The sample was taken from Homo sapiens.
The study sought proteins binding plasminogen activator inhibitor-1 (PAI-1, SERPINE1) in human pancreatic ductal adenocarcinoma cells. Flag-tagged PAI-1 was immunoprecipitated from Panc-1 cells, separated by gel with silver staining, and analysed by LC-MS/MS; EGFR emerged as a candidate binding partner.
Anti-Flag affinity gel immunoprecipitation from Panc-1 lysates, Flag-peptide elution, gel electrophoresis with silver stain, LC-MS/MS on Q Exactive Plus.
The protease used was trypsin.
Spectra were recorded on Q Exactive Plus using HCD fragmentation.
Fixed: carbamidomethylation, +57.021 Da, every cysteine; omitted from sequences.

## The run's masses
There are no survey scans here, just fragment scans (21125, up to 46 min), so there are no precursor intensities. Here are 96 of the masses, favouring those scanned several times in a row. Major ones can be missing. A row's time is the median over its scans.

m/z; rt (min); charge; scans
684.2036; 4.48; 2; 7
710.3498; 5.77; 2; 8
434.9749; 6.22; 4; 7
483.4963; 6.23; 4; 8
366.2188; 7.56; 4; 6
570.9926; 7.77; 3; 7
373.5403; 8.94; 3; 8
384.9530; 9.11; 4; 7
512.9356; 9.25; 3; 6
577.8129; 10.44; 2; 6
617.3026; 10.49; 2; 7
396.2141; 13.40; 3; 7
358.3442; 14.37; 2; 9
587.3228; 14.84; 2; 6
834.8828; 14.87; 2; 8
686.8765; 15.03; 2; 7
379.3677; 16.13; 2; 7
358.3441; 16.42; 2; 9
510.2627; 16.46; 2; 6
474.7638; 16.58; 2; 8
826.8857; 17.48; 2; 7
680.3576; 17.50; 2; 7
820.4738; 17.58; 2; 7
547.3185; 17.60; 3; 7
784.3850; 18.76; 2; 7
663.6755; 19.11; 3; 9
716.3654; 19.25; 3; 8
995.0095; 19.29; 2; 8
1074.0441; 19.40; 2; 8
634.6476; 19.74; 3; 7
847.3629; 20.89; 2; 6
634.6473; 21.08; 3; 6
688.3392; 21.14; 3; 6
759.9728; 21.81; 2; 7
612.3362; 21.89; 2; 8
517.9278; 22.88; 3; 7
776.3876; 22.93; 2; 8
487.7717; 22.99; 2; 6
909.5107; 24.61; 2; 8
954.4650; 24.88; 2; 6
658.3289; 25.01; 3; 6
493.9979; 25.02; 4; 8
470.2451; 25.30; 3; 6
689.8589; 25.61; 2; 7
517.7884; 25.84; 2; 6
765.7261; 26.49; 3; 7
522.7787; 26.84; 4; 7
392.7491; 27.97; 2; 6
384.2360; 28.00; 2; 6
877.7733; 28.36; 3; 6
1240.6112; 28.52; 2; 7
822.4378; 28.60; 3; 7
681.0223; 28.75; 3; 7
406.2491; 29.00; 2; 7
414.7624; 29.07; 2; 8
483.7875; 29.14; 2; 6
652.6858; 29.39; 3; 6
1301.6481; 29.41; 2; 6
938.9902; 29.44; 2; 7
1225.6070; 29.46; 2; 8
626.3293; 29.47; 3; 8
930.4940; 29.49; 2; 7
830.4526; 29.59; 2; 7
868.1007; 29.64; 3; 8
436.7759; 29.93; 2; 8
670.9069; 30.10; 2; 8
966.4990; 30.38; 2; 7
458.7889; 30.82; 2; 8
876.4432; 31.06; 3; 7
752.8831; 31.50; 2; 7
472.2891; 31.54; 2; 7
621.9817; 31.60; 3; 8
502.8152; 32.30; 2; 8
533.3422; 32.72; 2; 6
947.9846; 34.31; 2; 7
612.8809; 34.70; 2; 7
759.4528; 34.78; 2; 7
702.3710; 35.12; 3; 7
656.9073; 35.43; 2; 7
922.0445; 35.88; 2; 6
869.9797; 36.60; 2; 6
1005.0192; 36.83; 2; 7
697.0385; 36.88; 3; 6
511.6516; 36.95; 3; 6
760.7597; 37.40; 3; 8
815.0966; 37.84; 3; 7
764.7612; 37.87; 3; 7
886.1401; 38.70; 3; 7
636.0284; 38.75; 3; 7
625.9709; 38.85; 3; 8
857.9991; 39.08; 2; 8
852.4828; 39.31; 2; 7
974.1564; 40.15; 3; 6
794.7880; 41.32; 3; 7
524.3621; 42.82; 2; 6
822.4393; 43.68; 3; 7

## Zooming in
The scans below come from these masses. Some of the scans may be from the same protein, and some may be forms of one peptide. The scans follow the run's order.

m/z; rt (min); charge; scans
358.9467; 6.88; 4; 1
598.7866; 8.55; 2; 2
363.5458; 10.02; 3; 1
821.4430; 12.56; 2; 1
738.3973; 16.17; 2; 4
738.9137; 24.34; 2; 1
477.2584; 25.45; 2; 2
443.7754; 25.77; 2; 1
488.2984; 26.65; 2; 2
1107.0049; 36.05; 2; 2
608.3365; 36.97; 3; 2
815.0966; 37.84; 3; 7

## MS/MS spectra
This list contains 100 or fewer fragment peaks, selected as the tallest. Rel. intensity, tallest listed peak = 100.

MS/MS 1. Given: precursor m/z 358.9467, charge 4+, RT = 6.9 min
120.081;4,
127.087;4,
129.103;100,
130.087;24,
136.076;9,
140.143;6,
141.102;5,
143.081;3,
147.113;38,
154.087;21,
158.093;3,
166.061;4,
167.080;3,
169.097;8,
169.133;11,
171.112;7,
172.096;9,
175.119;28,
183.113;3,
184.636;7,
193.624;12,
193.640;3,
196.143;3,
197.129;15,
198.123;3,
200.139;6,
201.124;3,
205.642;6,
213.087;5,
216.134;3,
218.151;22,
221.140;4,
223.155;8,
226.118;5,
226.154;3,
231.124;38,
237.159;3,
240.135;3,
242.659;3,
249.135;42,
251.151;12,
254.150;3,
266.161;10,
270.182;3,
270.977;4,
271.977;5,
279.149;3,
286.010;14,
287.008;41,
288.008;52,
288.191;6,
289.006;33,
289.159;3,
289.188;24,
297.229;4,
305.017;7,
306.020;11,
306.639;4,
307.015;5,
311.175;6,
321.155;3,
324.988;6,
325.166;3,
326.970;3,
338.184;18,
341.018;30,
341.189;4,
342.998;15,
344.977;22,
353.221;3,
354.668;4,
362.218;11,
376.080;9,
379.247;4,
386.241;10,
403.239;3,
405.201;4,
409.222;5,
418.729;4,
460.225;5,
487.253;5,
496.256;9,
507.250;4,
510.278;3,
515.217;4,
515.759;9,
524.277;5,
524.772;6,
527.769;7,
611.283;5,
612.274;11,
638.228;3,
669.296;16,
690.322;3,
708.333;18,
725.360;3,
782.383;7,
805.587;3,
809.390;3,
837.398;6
Sequence: KHLPDRQDGPAAK
Chance of being right: 99%
Protein: G-patch domain and KOW motifs-containing protein (GPKOW, Q92917)
Interpreted peaks:
129.103: y1-H2O+
249.135: b2-NH3+
147.113: y1+
289.188: y3+
130.087: y1-NH3+
218.151: y2+
669.296: int PDRQDG
193.624: y4++
612.274: int PDRQD
362.218: b3-NH3+
266.161: b2+
386.241: y4+
515.759: b9-NH3++
527.769: y10++
200.139: y2-H2O+
487.253: b8-NH3++
226.118: int GPA
524.277: b9++
127.087: b3+++
379.247: b3+
240.135: int PAA
201.124: y2-NH3+

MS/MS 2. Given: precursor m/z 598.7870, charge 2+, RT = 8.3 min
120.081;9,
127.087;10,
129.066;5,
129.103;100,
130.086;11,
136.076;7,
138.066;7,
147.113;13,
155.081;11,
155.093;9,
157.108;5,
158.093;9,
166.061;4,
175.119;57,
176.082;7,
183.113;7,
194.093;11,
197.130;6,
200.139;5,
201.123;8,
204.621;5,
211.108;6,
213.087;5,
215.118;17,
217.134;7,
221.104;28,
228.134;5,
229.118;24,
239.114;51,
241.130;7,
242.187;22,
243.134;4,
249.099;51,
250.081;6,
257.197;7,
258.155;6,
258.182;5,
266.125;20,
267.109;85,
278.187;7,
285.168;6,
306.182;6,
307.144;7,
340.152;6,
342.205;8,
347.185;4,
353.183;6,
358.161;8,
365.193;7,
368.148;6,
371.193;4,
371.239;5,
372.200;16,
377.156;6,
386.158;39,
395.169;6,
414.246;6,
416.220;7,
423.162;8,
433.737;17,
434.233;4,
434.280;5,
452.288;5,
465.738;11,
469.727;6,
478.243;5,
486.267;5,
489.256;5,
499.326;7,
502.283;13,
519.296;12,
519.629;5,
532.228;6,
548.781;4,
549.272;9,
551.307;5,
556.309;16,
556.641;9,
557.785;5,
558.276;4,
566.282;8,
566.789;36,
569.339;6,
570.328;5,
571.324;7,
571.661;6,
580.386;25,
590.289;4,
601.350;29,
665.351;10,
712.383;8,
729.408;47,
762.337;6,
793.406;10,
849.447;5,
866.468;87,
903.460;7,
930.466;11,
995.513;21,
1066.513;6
Sequence: HEHQVMLM(ox)R
Chance of being right: 80%
Alternatives: HEHQVM(ox)LMR 20%
Too few site-determining ions to place the modification firmly.
Protein: Non-POU domain-containing octamer-binding protein (NONO, Q15233)
Interpreted peaks for the first candidate:
866.468: y7-CH4SO+
267.109: b2+
175.119: y1+
239.114: a2+
249.099: b2-H2O+
729.408: y6-CH4SO+
386.158: b3-H2O+
566.789: precursor-CH4SO++
601.350: y5-CH4SO+
995.513: y8-CH4SO+
433.737: y7-CH4SO++
502.283: y4-CH4SO+
930.466: y7+
465.738: y7++
793.406: y6+
665.351: y5+
158.093: y1-NH3+
566.282: y4+
307.144: b5-H2O++
365.193: int HQV
395.169: int EHQ
258.155: y2-CH4SO+
377.156: int EHQ-H2O
762.337: b6+
532.228: b4+
157.108: y1-H2O+
371.239: y3-CH4SO+

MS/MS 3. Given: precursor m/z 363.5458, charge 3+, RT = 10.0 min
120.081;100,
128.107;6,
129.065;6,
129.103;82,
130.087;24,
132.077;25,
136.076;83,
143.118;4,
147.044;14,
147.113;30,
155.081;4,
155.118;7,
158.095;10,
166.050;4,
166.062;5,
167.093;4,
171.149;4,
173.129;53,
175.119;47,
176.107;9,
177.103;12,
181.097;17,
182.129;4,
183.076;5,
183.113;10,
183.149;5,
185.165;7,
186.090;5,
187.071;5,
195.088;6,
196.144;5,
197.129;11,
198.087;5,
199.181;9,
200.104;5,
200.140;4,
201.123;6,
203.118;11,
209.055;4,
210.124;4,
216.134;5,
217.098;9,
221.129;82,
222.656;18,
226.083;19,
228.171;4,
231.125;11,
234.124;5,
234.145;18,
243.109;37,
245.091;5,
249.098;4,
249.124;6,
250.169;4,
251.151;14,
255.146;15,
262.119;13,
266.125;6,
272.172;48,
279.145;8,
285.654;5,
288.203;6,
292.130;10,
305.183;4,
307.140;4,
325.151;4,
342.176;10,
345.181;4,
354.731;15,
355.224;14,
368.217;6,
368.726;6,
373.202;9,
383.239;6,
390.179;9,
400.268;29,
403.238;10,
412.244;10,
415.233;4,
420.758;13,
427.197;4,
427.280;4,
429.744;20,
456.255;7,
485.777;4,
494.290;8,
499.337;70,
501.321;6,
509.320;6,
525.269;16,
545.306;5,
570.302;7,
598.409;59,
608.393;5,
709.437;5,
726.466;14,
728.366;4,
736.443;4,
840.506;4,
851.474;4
Sequence: TFNQVVKPR
Chance of being right: 99%
Protein: G-patch domain and KOW motifs-containing protein (GPKOW, Q92917)
Interpreted peaks:
120.081: immonium F
221.129: a2+
499.337: y4+
598.409: y5+
272.172: y2+
175.119: y1+
400.268: y3+
255.146: y2-NH3+
355.224: y6-NH3++
726.466: y6+
420.758: y7++
158.095: y1-NH3+
412.244: y7-NH3++
342.176: int NQV
390.179: int FNQ
494.290: y8++
383.239: y3-NH3+
249.124: b2+
709.437: y6-NH3+
250.169: y4++
485.777: y8-NH3++
840.506: y7+

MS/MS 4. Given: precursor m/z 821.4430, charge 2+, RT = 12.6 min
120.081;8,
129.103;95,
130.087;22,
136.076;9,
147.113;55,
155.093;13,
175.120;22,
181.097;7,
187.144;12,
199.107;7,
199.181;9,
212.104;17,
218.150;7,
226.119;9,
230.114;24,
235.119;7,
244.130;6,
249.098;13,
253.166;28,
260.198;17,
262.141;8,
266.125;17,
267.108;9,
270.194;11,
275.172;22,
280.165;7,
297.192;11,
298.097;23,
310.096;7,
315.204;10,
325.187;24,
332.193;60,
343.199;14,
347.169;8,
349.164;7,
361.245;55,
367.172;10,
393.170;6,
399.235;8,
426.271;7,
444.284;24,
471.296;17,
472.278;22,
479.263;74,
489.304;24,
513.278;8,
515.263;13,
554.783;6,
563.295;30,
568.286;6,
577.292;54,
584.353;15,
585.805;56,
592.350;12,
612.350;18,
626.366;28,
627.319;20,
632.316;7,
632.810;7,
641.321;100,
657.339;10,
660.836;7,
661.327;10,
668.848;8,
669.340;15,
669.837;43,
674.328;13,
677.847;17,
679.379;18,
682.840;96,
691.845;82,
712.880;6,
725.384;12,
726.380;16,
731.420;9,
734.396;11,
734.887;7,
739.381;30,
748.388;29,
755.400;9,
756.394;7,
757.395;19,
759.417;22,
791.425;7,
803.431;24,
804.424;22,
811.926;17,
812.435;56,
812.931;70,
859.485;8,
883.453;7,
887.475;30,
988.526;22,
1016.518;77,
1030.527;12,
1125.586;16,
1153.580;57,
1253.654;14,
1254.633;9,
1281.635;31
Sequence: LRENVFQEHQTLK
Chance of being right: 99%
Protein: Src substrate cortactin (CTTN, Q14247)
Interpreted peaks:
641.321: b10++
682.840: b11-H2O++
129.103: y1-H2O+
691.845: b11++
1016.518: b8+
812.931: precursor-NH3++
1153.580: b9+
812.435: precursor-H2O++
147.113: y1+
361.245: y3+
577.292: b9++
1281.635: b10+
739.381: b12-H2O++
887.475: b7+
748.388: b12++
253.166: b2-NH3+
626.366: y5+
230.114: int QT
489.304: y4+
325.187: int QTL-H2O
988.526: a8+
759.417: b6+
130.087: y1-NH3+
472.278: y4-NH3+
612.350: b5+
471.296: y4-H2O+
266.125: int HQ
212.104: int QT-H2O
677.847: y11-H2O++
260.198: y2+
1125.586: a9+
584.353: a5+
343.199: int QTL
249.098: int EH-H2O
1030.527: y8+
270.194: b2+
367.172: int HQT
755.400: y6+
731.420: a6+
267.108: int EH
859.485: a7+
120.081: immonium F
399.235: b3+
513.278: b4+
349.164: int HQT-H2O
632.810: b10-NH3++
632.316: b10-H2O++
568.286: b9-H2O++

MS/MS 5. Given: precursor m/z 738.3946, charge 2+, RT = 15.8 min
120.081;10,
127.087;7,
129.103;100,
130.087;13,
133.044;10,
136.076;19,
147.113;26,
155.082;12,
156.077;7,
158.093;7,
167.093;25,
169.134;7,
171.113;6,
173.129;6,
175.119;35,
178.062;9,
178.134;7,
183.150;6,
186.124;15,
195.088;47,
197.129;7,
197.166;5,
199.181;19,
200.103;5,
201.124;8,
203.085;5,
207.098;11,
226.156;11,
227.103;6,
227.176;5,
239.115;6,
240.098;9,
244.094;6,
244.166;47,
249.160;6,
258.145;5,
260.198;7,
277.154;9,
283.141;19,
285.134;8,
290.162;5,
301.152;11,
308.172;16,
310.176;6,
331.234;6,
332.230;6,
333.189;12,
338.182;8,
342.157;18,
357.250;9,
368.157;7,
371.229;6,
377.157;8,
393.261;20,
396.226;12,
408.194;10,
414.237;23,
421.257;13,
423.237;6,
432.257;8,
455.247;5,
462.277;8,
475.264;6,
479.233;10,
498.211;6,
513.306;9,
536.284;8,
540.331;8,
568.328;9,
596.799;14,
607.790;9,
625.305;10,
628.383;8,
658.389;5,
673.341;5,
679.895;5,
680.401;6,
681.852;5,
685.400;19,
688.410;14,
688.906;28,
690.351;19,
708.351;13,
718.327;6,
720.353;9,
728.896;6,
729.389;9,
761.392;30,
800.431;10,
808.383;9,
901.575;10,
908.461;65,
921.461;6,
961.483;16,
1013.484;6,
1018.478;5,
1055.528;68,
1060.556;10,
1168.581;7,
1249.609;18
Sequence: IIGHFFASQTAQR
Chance of being right: 99%
Protein: Insulin-like growth factor 2 mRNA-binding protein 2 (IGF2BP2, Q9Y6M1)
Interpreted peaks:
1055.528: y9+
908.461: y8+
175.119: y1+
761.392: y7+
393.261: a4+
199.181: a2+
690.351: y6+
342.157: int GHF
1249.609: y11+
308.172: int IGH
596.799: y10++
421.257: b4+
625.305: y11++
120.081: immonium F
729.389: precursor-H2O++
568.328: b5+
540.331: a5+
158.093: y1-NH3+
475.264: y4+
227.176: b2+
673.341: y12-NH3++
681.852: y12++
Further peaks fit a co-eluting peptide: DGKLVSESSDVLPK [z=2] - y1+ 147.113, y2+ 244.166, b3+ 301.152, y3+ 357.250, b4+ 414.237, b5+ 513.306, y9+ 961.483, b10+ 1018.478, y10+ 1060.556

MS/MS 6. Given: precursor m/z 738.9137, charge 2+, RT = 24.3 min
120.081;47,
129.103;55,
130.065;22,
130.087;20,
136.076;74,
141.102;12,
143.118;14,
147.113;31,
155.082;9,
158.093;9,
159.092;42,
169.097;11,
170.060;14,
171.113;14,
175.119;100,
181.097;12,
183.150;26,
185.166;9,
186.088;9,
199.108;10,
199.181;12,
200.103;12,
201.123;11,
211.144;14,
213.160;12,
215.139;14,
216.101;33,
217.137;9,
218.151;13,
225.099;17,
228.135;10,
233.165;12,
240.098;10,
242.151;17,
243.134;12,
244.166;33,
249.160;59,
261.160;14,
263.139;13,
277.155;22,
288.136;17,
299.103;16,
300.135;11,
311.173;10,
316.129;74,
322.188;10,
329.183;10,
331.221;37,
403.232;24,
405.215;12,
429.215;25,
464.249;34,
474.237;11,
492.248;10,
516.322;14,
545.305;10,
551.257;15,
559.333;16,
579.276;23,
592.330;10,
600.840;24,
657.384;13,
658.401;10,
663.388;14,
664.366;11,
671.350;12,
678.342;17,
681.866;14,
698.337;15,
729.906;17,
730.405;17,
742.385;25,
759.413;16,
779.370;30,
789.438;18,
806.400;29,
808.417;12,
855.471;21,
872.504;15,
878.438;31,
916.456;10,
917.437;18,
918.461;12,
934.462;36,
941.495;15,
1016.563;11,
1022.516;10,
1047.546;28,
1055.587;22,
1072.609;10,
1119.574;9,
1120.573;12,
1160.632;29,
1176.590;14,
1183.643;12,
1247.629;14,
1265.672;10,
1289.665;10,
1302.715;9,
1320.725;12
Sequence: YLQSLLAEVERR
Chance of being right: 99%
Protein: Luc7-like protein 3 (LUC7L3, O95232)
Interpreted peaks:
175.119: y1+
136.076: immonium Y
249.160: a2+
331.221: y2+
742.385: y6-NH3+
600.840: y10++
277.155: b2+
1055.587: y9-NH3+
855.471: y7-NH3+
730.405: precursor-NH3++
729.906: precursor-H2O++
559.333: y4+
759.413: y6+
872.504: y7+
657.384: y11++
1183.643: y10-NH3+
405.215: b3+
671.350: y5-NH3+
474.237: b4-H2O+
592.330: y10-NH3++
311.173: int LQS-H2O
1072.609: y9+
492.248: b4+
329.183: int LQS
158.093: y1-NH3+
1302.715: b11+
Further peaks fit a co-eluting peptide: WELLQQVDTSTR [z=2] - b2+ 316.129, b3+ 429.215, y4+ 464.249, y5+ 579.276, y6+ 678.342, y7+ 806.400, y8+ 934.462, y9+ 1047.546, y10+ 1160.632, y11+ 1289.665

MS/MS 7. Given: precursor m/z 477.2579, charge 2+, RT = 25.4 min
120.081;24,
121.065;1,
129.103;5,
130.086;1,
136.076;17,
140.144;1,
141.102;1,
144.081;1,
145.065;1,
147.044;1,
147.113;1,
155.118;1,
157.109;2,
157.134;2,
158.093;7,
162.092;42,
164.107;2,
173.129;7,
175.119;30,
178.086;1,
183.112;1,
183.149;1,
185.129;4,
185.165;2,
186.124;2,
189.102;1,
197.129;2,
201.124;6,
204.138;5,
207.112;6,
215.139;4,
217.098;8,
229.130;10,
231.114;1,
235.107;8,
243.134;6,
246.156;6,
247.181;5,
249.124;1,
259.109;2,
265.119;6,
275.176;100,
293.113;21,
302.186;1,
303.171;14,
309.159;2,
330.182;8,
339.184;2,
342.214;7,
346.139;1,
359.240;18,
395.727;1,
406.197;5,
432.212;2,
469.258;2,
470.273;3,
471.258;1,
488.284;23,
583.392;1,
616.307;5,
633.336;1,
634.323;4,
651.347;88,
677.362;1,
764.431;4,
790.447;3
Sequence: (ac)-FIYEIAR
Chance of being right: 85%
Protein: Alpha-fetoprotein (AFP, P02771)
Interpreted peaks:
275.176: a2+
651.347: y5+
162.092: a1+
175.119: y1+
120.081: immonium F
488.284: y4+
293.113: int YE
359.240: y3+
136.076: immonium Y
303.171: b2+
229.130: y2-NH3+
158.093: y1-NH3+
342.214: y3-NH3+
243.134: int EI
265.119: int YE-CO
246.156: y2+
406.197: int IYE
634.323: y5-NH3+
764.431: y6+
185.129: int IA
215.139: int EI-CO
470.273: y4-H2O+
157.134: int IA-CO
157.109: y1-H2O+
471.258: y4-NH3+
633.336: y5-H2O+

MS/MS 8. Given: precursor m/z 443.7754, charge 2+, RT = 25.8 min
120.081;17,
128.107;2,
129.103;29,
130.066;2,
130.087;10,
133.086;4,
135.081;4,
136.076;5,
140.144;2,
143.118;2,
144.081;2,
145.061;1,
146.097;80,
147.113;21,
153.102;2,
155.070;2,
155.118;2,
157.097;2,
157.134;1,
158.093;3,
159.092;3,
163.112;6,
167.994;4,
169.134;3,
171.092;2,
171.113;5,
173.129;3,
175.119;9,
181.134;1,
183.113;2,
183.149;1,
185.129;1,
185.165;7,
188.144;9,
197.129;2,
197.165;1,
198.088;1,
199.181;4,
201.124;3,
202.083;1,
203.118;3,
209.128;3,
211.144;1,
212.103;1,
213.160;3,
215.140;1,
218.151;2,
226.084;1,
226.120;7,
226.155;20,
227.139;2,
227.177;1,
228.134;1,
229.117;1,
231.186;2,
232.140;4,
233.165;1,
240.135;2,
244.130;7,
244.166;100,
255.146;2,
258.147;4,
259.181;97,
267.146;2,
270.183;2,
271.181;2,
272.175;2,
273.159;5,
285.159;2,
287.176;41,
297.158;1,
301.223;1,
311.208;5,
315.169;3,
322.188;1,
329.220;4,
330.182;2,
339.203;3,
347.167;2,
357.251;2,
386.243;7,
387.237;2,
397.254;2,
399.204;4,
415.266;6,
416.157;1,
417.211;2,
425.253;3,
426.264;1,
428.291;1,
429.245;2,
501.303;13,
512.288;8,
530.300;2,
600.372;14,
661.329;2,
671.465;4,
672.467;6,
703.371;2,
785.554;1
Sequence: (+26)-LFVGSIPK
Chance of being right: 85%
Protein: Heterogeneous nuclear ribonucleoprotein Q (SYNCRIP, O60506) (or a close relative)
Interpreted peaks:
244.166: y2+
259.181: a2+
287.176: b2+
129.103: y1-H2O+
147.113: y1+
226.155: y2-H2O+
120.081: immonium F
600.372: y6+
501.303: y5+
130.087: y1-NH3+
512.288: b5-H2O+
244.130: int VGS
386.243: b3+
226.120: int VGS-H2O
258.147: int GSI
201.124: int SI
173.129: int SI-CO
425.253: b4-H2O+
240.135: int GSI-H2O
157.097: int VG
227.139: y2-NH3+
183.113: int SI-H2O
357.251: y3+
530.300: b5+
183.149: int IP-CO
211.144: int IP
145.061: int GS

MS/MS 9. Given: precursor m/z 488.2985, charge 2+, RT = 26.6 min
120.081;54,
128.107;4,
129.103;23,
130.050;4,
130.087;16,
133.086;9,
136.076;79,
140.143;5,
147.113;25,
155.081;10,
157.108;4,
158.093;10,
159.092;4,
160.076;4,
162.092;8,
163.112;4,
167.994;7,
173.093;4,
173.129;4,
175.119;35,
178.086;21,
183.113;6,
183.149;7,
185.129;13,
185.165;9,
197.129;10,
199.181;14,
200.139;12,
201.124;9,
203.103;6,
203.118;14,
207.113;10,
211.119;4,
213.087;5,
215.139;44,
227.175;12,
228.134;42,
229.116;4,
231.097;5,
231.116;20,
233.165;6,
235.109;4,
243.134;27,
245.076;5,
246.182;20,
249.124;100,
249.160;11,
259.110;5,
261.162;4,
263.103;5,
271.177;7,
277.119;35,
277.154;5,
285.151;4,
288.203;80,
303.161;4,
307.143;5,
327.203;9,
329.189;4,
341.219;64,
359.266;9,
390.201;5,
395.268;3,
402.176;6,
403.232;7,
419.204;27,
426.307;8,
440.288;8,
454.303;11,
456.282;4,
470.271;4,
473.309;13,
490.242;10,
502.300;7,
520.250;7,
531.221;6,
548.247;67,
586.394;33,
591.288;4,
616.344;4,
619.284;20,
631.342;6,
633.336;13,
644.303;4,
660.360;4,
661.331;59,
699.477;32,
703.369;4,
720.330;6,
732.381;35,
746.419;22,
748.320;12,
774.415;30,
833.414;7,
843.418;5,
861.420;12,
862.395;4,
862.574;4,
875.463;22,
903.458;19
Sequence: EFLINLVK
Chance of being right: 99%
Protein: Alpha-fetoprotein (AFP, P02771)
Interpreted peaks:
249.124: a2+
341.219: int LIN
120.081: immonium F
277.119: b2+
586.394: y5+
699.477: y6+
147.113: y1+
129.103: y1-H2O+
246.182: y2+
130.087: y1-NH3+
473.309: y4+
454.303: int LINL
327.203: int NLV
359.266: y3+
440.288: int INLV
390.201: b3+
259.110: b2-H2O+
456.282: y4-NH3+

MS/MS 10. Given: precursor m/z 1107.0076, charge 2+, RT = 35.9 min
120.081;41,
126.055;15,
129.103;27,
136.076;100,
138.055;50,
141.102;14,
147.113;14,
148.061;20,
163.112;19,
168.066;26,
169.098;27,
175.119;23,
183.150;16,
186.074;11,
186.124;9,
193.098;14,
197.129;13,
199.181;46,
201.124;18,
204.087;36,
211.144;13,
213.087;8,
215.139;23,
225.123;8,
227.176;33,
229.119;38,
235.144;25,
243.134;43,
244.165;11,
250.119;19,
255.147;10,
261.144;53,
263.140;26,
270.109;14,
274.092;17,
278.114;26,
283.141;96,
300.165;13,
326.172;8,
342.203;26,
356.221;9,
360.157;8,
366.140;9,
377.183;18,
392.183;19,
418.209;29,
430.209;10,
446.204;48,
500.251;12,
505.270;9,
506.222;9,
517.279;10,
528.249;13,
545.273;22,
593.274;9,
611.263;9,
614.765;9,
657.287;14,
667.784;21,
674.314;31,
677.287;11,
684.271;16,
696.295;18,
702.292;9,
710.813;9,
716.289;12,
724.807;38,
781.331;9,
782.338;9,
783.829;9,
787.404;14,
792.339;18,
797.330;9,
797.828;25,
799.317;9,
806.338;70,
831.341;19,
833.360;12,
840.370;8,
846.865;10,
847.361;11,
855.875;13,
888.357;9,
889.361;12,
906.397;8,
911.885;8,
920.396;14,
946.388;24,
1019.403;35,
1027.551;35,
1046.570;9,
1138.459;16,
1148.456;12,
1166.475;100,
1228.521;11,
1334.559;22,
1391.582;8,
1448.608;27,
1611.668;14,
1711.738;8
Sequence: GYGPDGHFGMFPANYVELIE
Chance of being right: 99%
Protein: Drebrin-like protein (DBNL, Q9UJU6)
Interpreted peaks:
136.076: immonium Y
1166.475: b11+
283.141: int PAN
806.338: b15++
261.144: y2+
446.204: int PANY
243.134: y2-H2O+
120.081: immonium F
724.807: b14++
1019.403: b10+
674.314: int PANYVE
1448.608: b14+
278.114: b3+
342.203: int VEL
797.828: b15-NH3++
545.273: int PANYV
1334.559: b13+
667.784: b13++
148.061: y1+
250.119: a3+
392.183: int YVE
831.341: b8+
377.183: int NYV
684.271: b7+
270.109: int GPD
1611.668: b15+
920.396: b17++
193.098: a2+
855.875: b16++
1148.456: b11-H2O+
716.289: b14-NH3++
847.361: b16-NH3++
430.209: int FPAN
846.865: b16-H2O++
356.221: y3-H2O+
888.357: b9+
797.330: b15-H2O++
506.222: int NYVE
911.885: b17-NH3++

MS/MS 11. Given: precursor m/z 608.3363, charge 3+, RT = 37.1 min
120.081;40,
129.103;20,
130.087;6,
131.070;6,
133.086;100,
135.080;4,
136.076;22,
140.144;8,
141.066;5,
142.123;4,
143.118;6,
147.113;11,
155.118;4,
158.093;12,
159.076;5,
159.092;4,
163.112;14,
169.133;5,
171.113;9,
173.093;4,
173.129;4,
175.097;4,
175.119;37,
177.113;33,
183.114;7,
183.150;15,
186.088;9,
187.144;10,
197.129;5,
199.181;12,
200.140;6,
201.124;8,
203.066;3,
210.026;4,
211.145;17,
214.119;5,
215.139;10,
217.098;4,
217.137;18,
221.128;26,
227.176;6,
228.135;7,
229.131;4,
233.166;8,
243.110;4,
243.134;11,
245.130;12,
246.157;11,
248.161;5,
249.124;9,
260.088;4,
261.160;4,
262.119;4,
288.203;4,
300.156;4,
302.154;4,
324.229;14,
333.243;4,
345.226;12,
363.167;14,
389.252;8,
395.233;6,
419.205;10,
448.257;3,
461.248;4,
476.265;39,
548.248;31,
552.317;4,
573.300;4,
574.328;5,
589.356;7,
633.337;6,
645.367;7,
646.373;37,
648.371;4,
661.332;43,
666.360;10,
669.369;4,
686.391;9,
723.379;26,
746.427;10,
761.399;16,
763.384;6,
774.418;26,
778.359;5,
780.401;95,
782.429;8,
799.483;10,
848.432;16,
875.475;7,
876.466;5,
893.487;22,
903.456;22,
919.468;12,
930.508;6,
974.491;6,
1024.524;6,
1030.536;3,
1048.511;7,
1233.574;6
Sequence: TFNLPLLMLGGGGYTIR
Chance of being right: 99%
Protein: Histone deacetylase 2 (HDAC2, Q92769)
Interpreted peaks:
780.401: y8+
120.081: immonium F
175.119: y1+
221.128: a2+
723.379: y7+
136.076: immonium Y
893.487: y9+
363.167: b3+
324.229: int LPL
158.093: y1-NH3+
666.360: y6+
249.124: b2+
686.391: b6+
389.252: y3+
875.475: y9-H2O+
228.135: int LGG
1024.524: y10+
930.508: b8+
876.466: y9-NH3+
302.154: int MLG
573.300: b5+
288.203: y2+
669.369: b6-NH3+
552.317: y4+
Further peaks fit a co-eluting peptide: RFDEILEASDGIMVAR [z=3] - y2+ 246.157, y3+ 345.226, b3+ 419.205, y4+ 476.265, b4+ 548.248, y6+ 646.373, b5+ 661.332, y7+ 761.399, b6+ 774.418, y8+ 848.432, b7+ 903.456, y9+ 919.468, b8+ 974.491, y10+ 1048.511, b11+ 1233.574

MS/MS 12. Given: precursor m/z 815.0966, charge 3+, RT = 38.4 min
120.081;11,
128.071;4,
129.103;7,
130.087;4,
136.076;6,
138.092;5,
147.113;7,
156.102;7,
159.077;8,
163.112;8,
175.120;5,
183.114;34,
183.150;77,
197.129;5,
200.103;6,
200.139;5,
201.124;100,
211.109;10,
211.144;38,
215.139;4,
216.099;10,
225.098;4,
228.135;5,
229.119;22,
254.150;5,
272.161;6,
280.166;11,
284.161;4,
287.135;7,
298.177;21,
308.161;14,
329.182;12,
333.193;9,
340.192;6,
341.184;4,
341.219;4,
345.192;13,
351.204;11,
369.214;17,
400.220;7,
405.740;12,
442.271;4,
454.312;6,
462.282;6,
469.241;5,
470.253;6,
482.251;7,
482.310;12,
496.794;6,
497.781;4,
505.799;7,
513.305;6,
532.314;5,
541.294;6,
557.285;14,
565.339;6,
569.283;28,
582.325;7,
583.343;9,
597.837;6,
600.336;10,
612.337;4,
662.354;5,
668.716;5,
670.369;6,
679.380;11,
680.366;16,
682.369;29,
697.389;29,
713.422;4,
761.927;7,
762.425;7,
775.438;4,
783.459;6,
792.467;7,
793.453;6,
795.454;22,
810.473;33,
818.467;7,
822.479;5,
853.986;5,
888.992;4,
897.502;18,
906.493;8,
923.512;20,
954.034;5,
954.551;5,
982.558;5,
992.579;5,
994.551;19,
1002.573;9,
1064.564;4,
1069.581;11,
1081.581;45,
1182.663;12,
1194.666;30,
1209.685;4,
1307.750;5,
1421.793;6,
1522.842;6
Sequence: YETSLLDLVQSLSPNSAPKPQR
Chance of being right: 55%
Protein: Protein hinderin (KIAA1328, Q86T90), if the peptide is right
Interpreted peaks:
1081.581: y10+
1194.666: y11+
994.551: y9+
897.502: y8+
783.459: y7+
541.294: y10++
136.076: immonium Y
597.837: y11++
175.120: y1+
1064.564: y10-NH3+
497.781: y9++

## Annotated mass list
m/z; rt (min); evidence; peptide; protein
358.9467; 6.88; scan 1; KHLPDRQDGPAAK; GPKOW
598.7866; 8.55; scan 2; HEHQVMLM(ox)R (site uncertain); NONO
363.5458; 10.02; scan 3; TFNQVVKPR; GPKOW
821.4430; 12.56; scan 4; LRENVFQEHQTLK; CTTN
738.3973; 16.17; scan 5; IIGHFFASQTAQR; IGF2BP2
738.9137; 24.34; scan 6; YLQSLLAEVERR; LUC7L3
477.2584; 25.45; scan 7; (ac)-FIYEIAR; AFP
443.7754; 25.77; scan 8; (+26)-LFVGSIPK; SYNCRIP (or a close relative)
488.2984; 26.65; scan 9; EFLINLVK; AFP
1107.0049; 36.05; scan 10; GYGPDGHFGMFPANYVELIE; DBNL
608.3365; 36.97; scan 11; TFNLPLLMLGGGGYTIR; HDAC2
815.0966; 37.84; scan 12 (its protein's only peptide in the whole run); YETSLLDLVQSLSPNSAPKPQR (uncertain); KIAA1328, if the peptide is right (rests on one peptide)

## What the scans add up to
- Scans 1 and 3: 2 peptides of G-patch domain and KOW motifs-containing protein (GPKOW, Q92917). These scans cover residues 186-194 and 334-346 of its 476 residues.
- Scans 7 and 9: 2 peptides of Alpha-fetoprotein (AFP, P02771). These scans cover residues 162-168 and 551-558 of its 609 residues.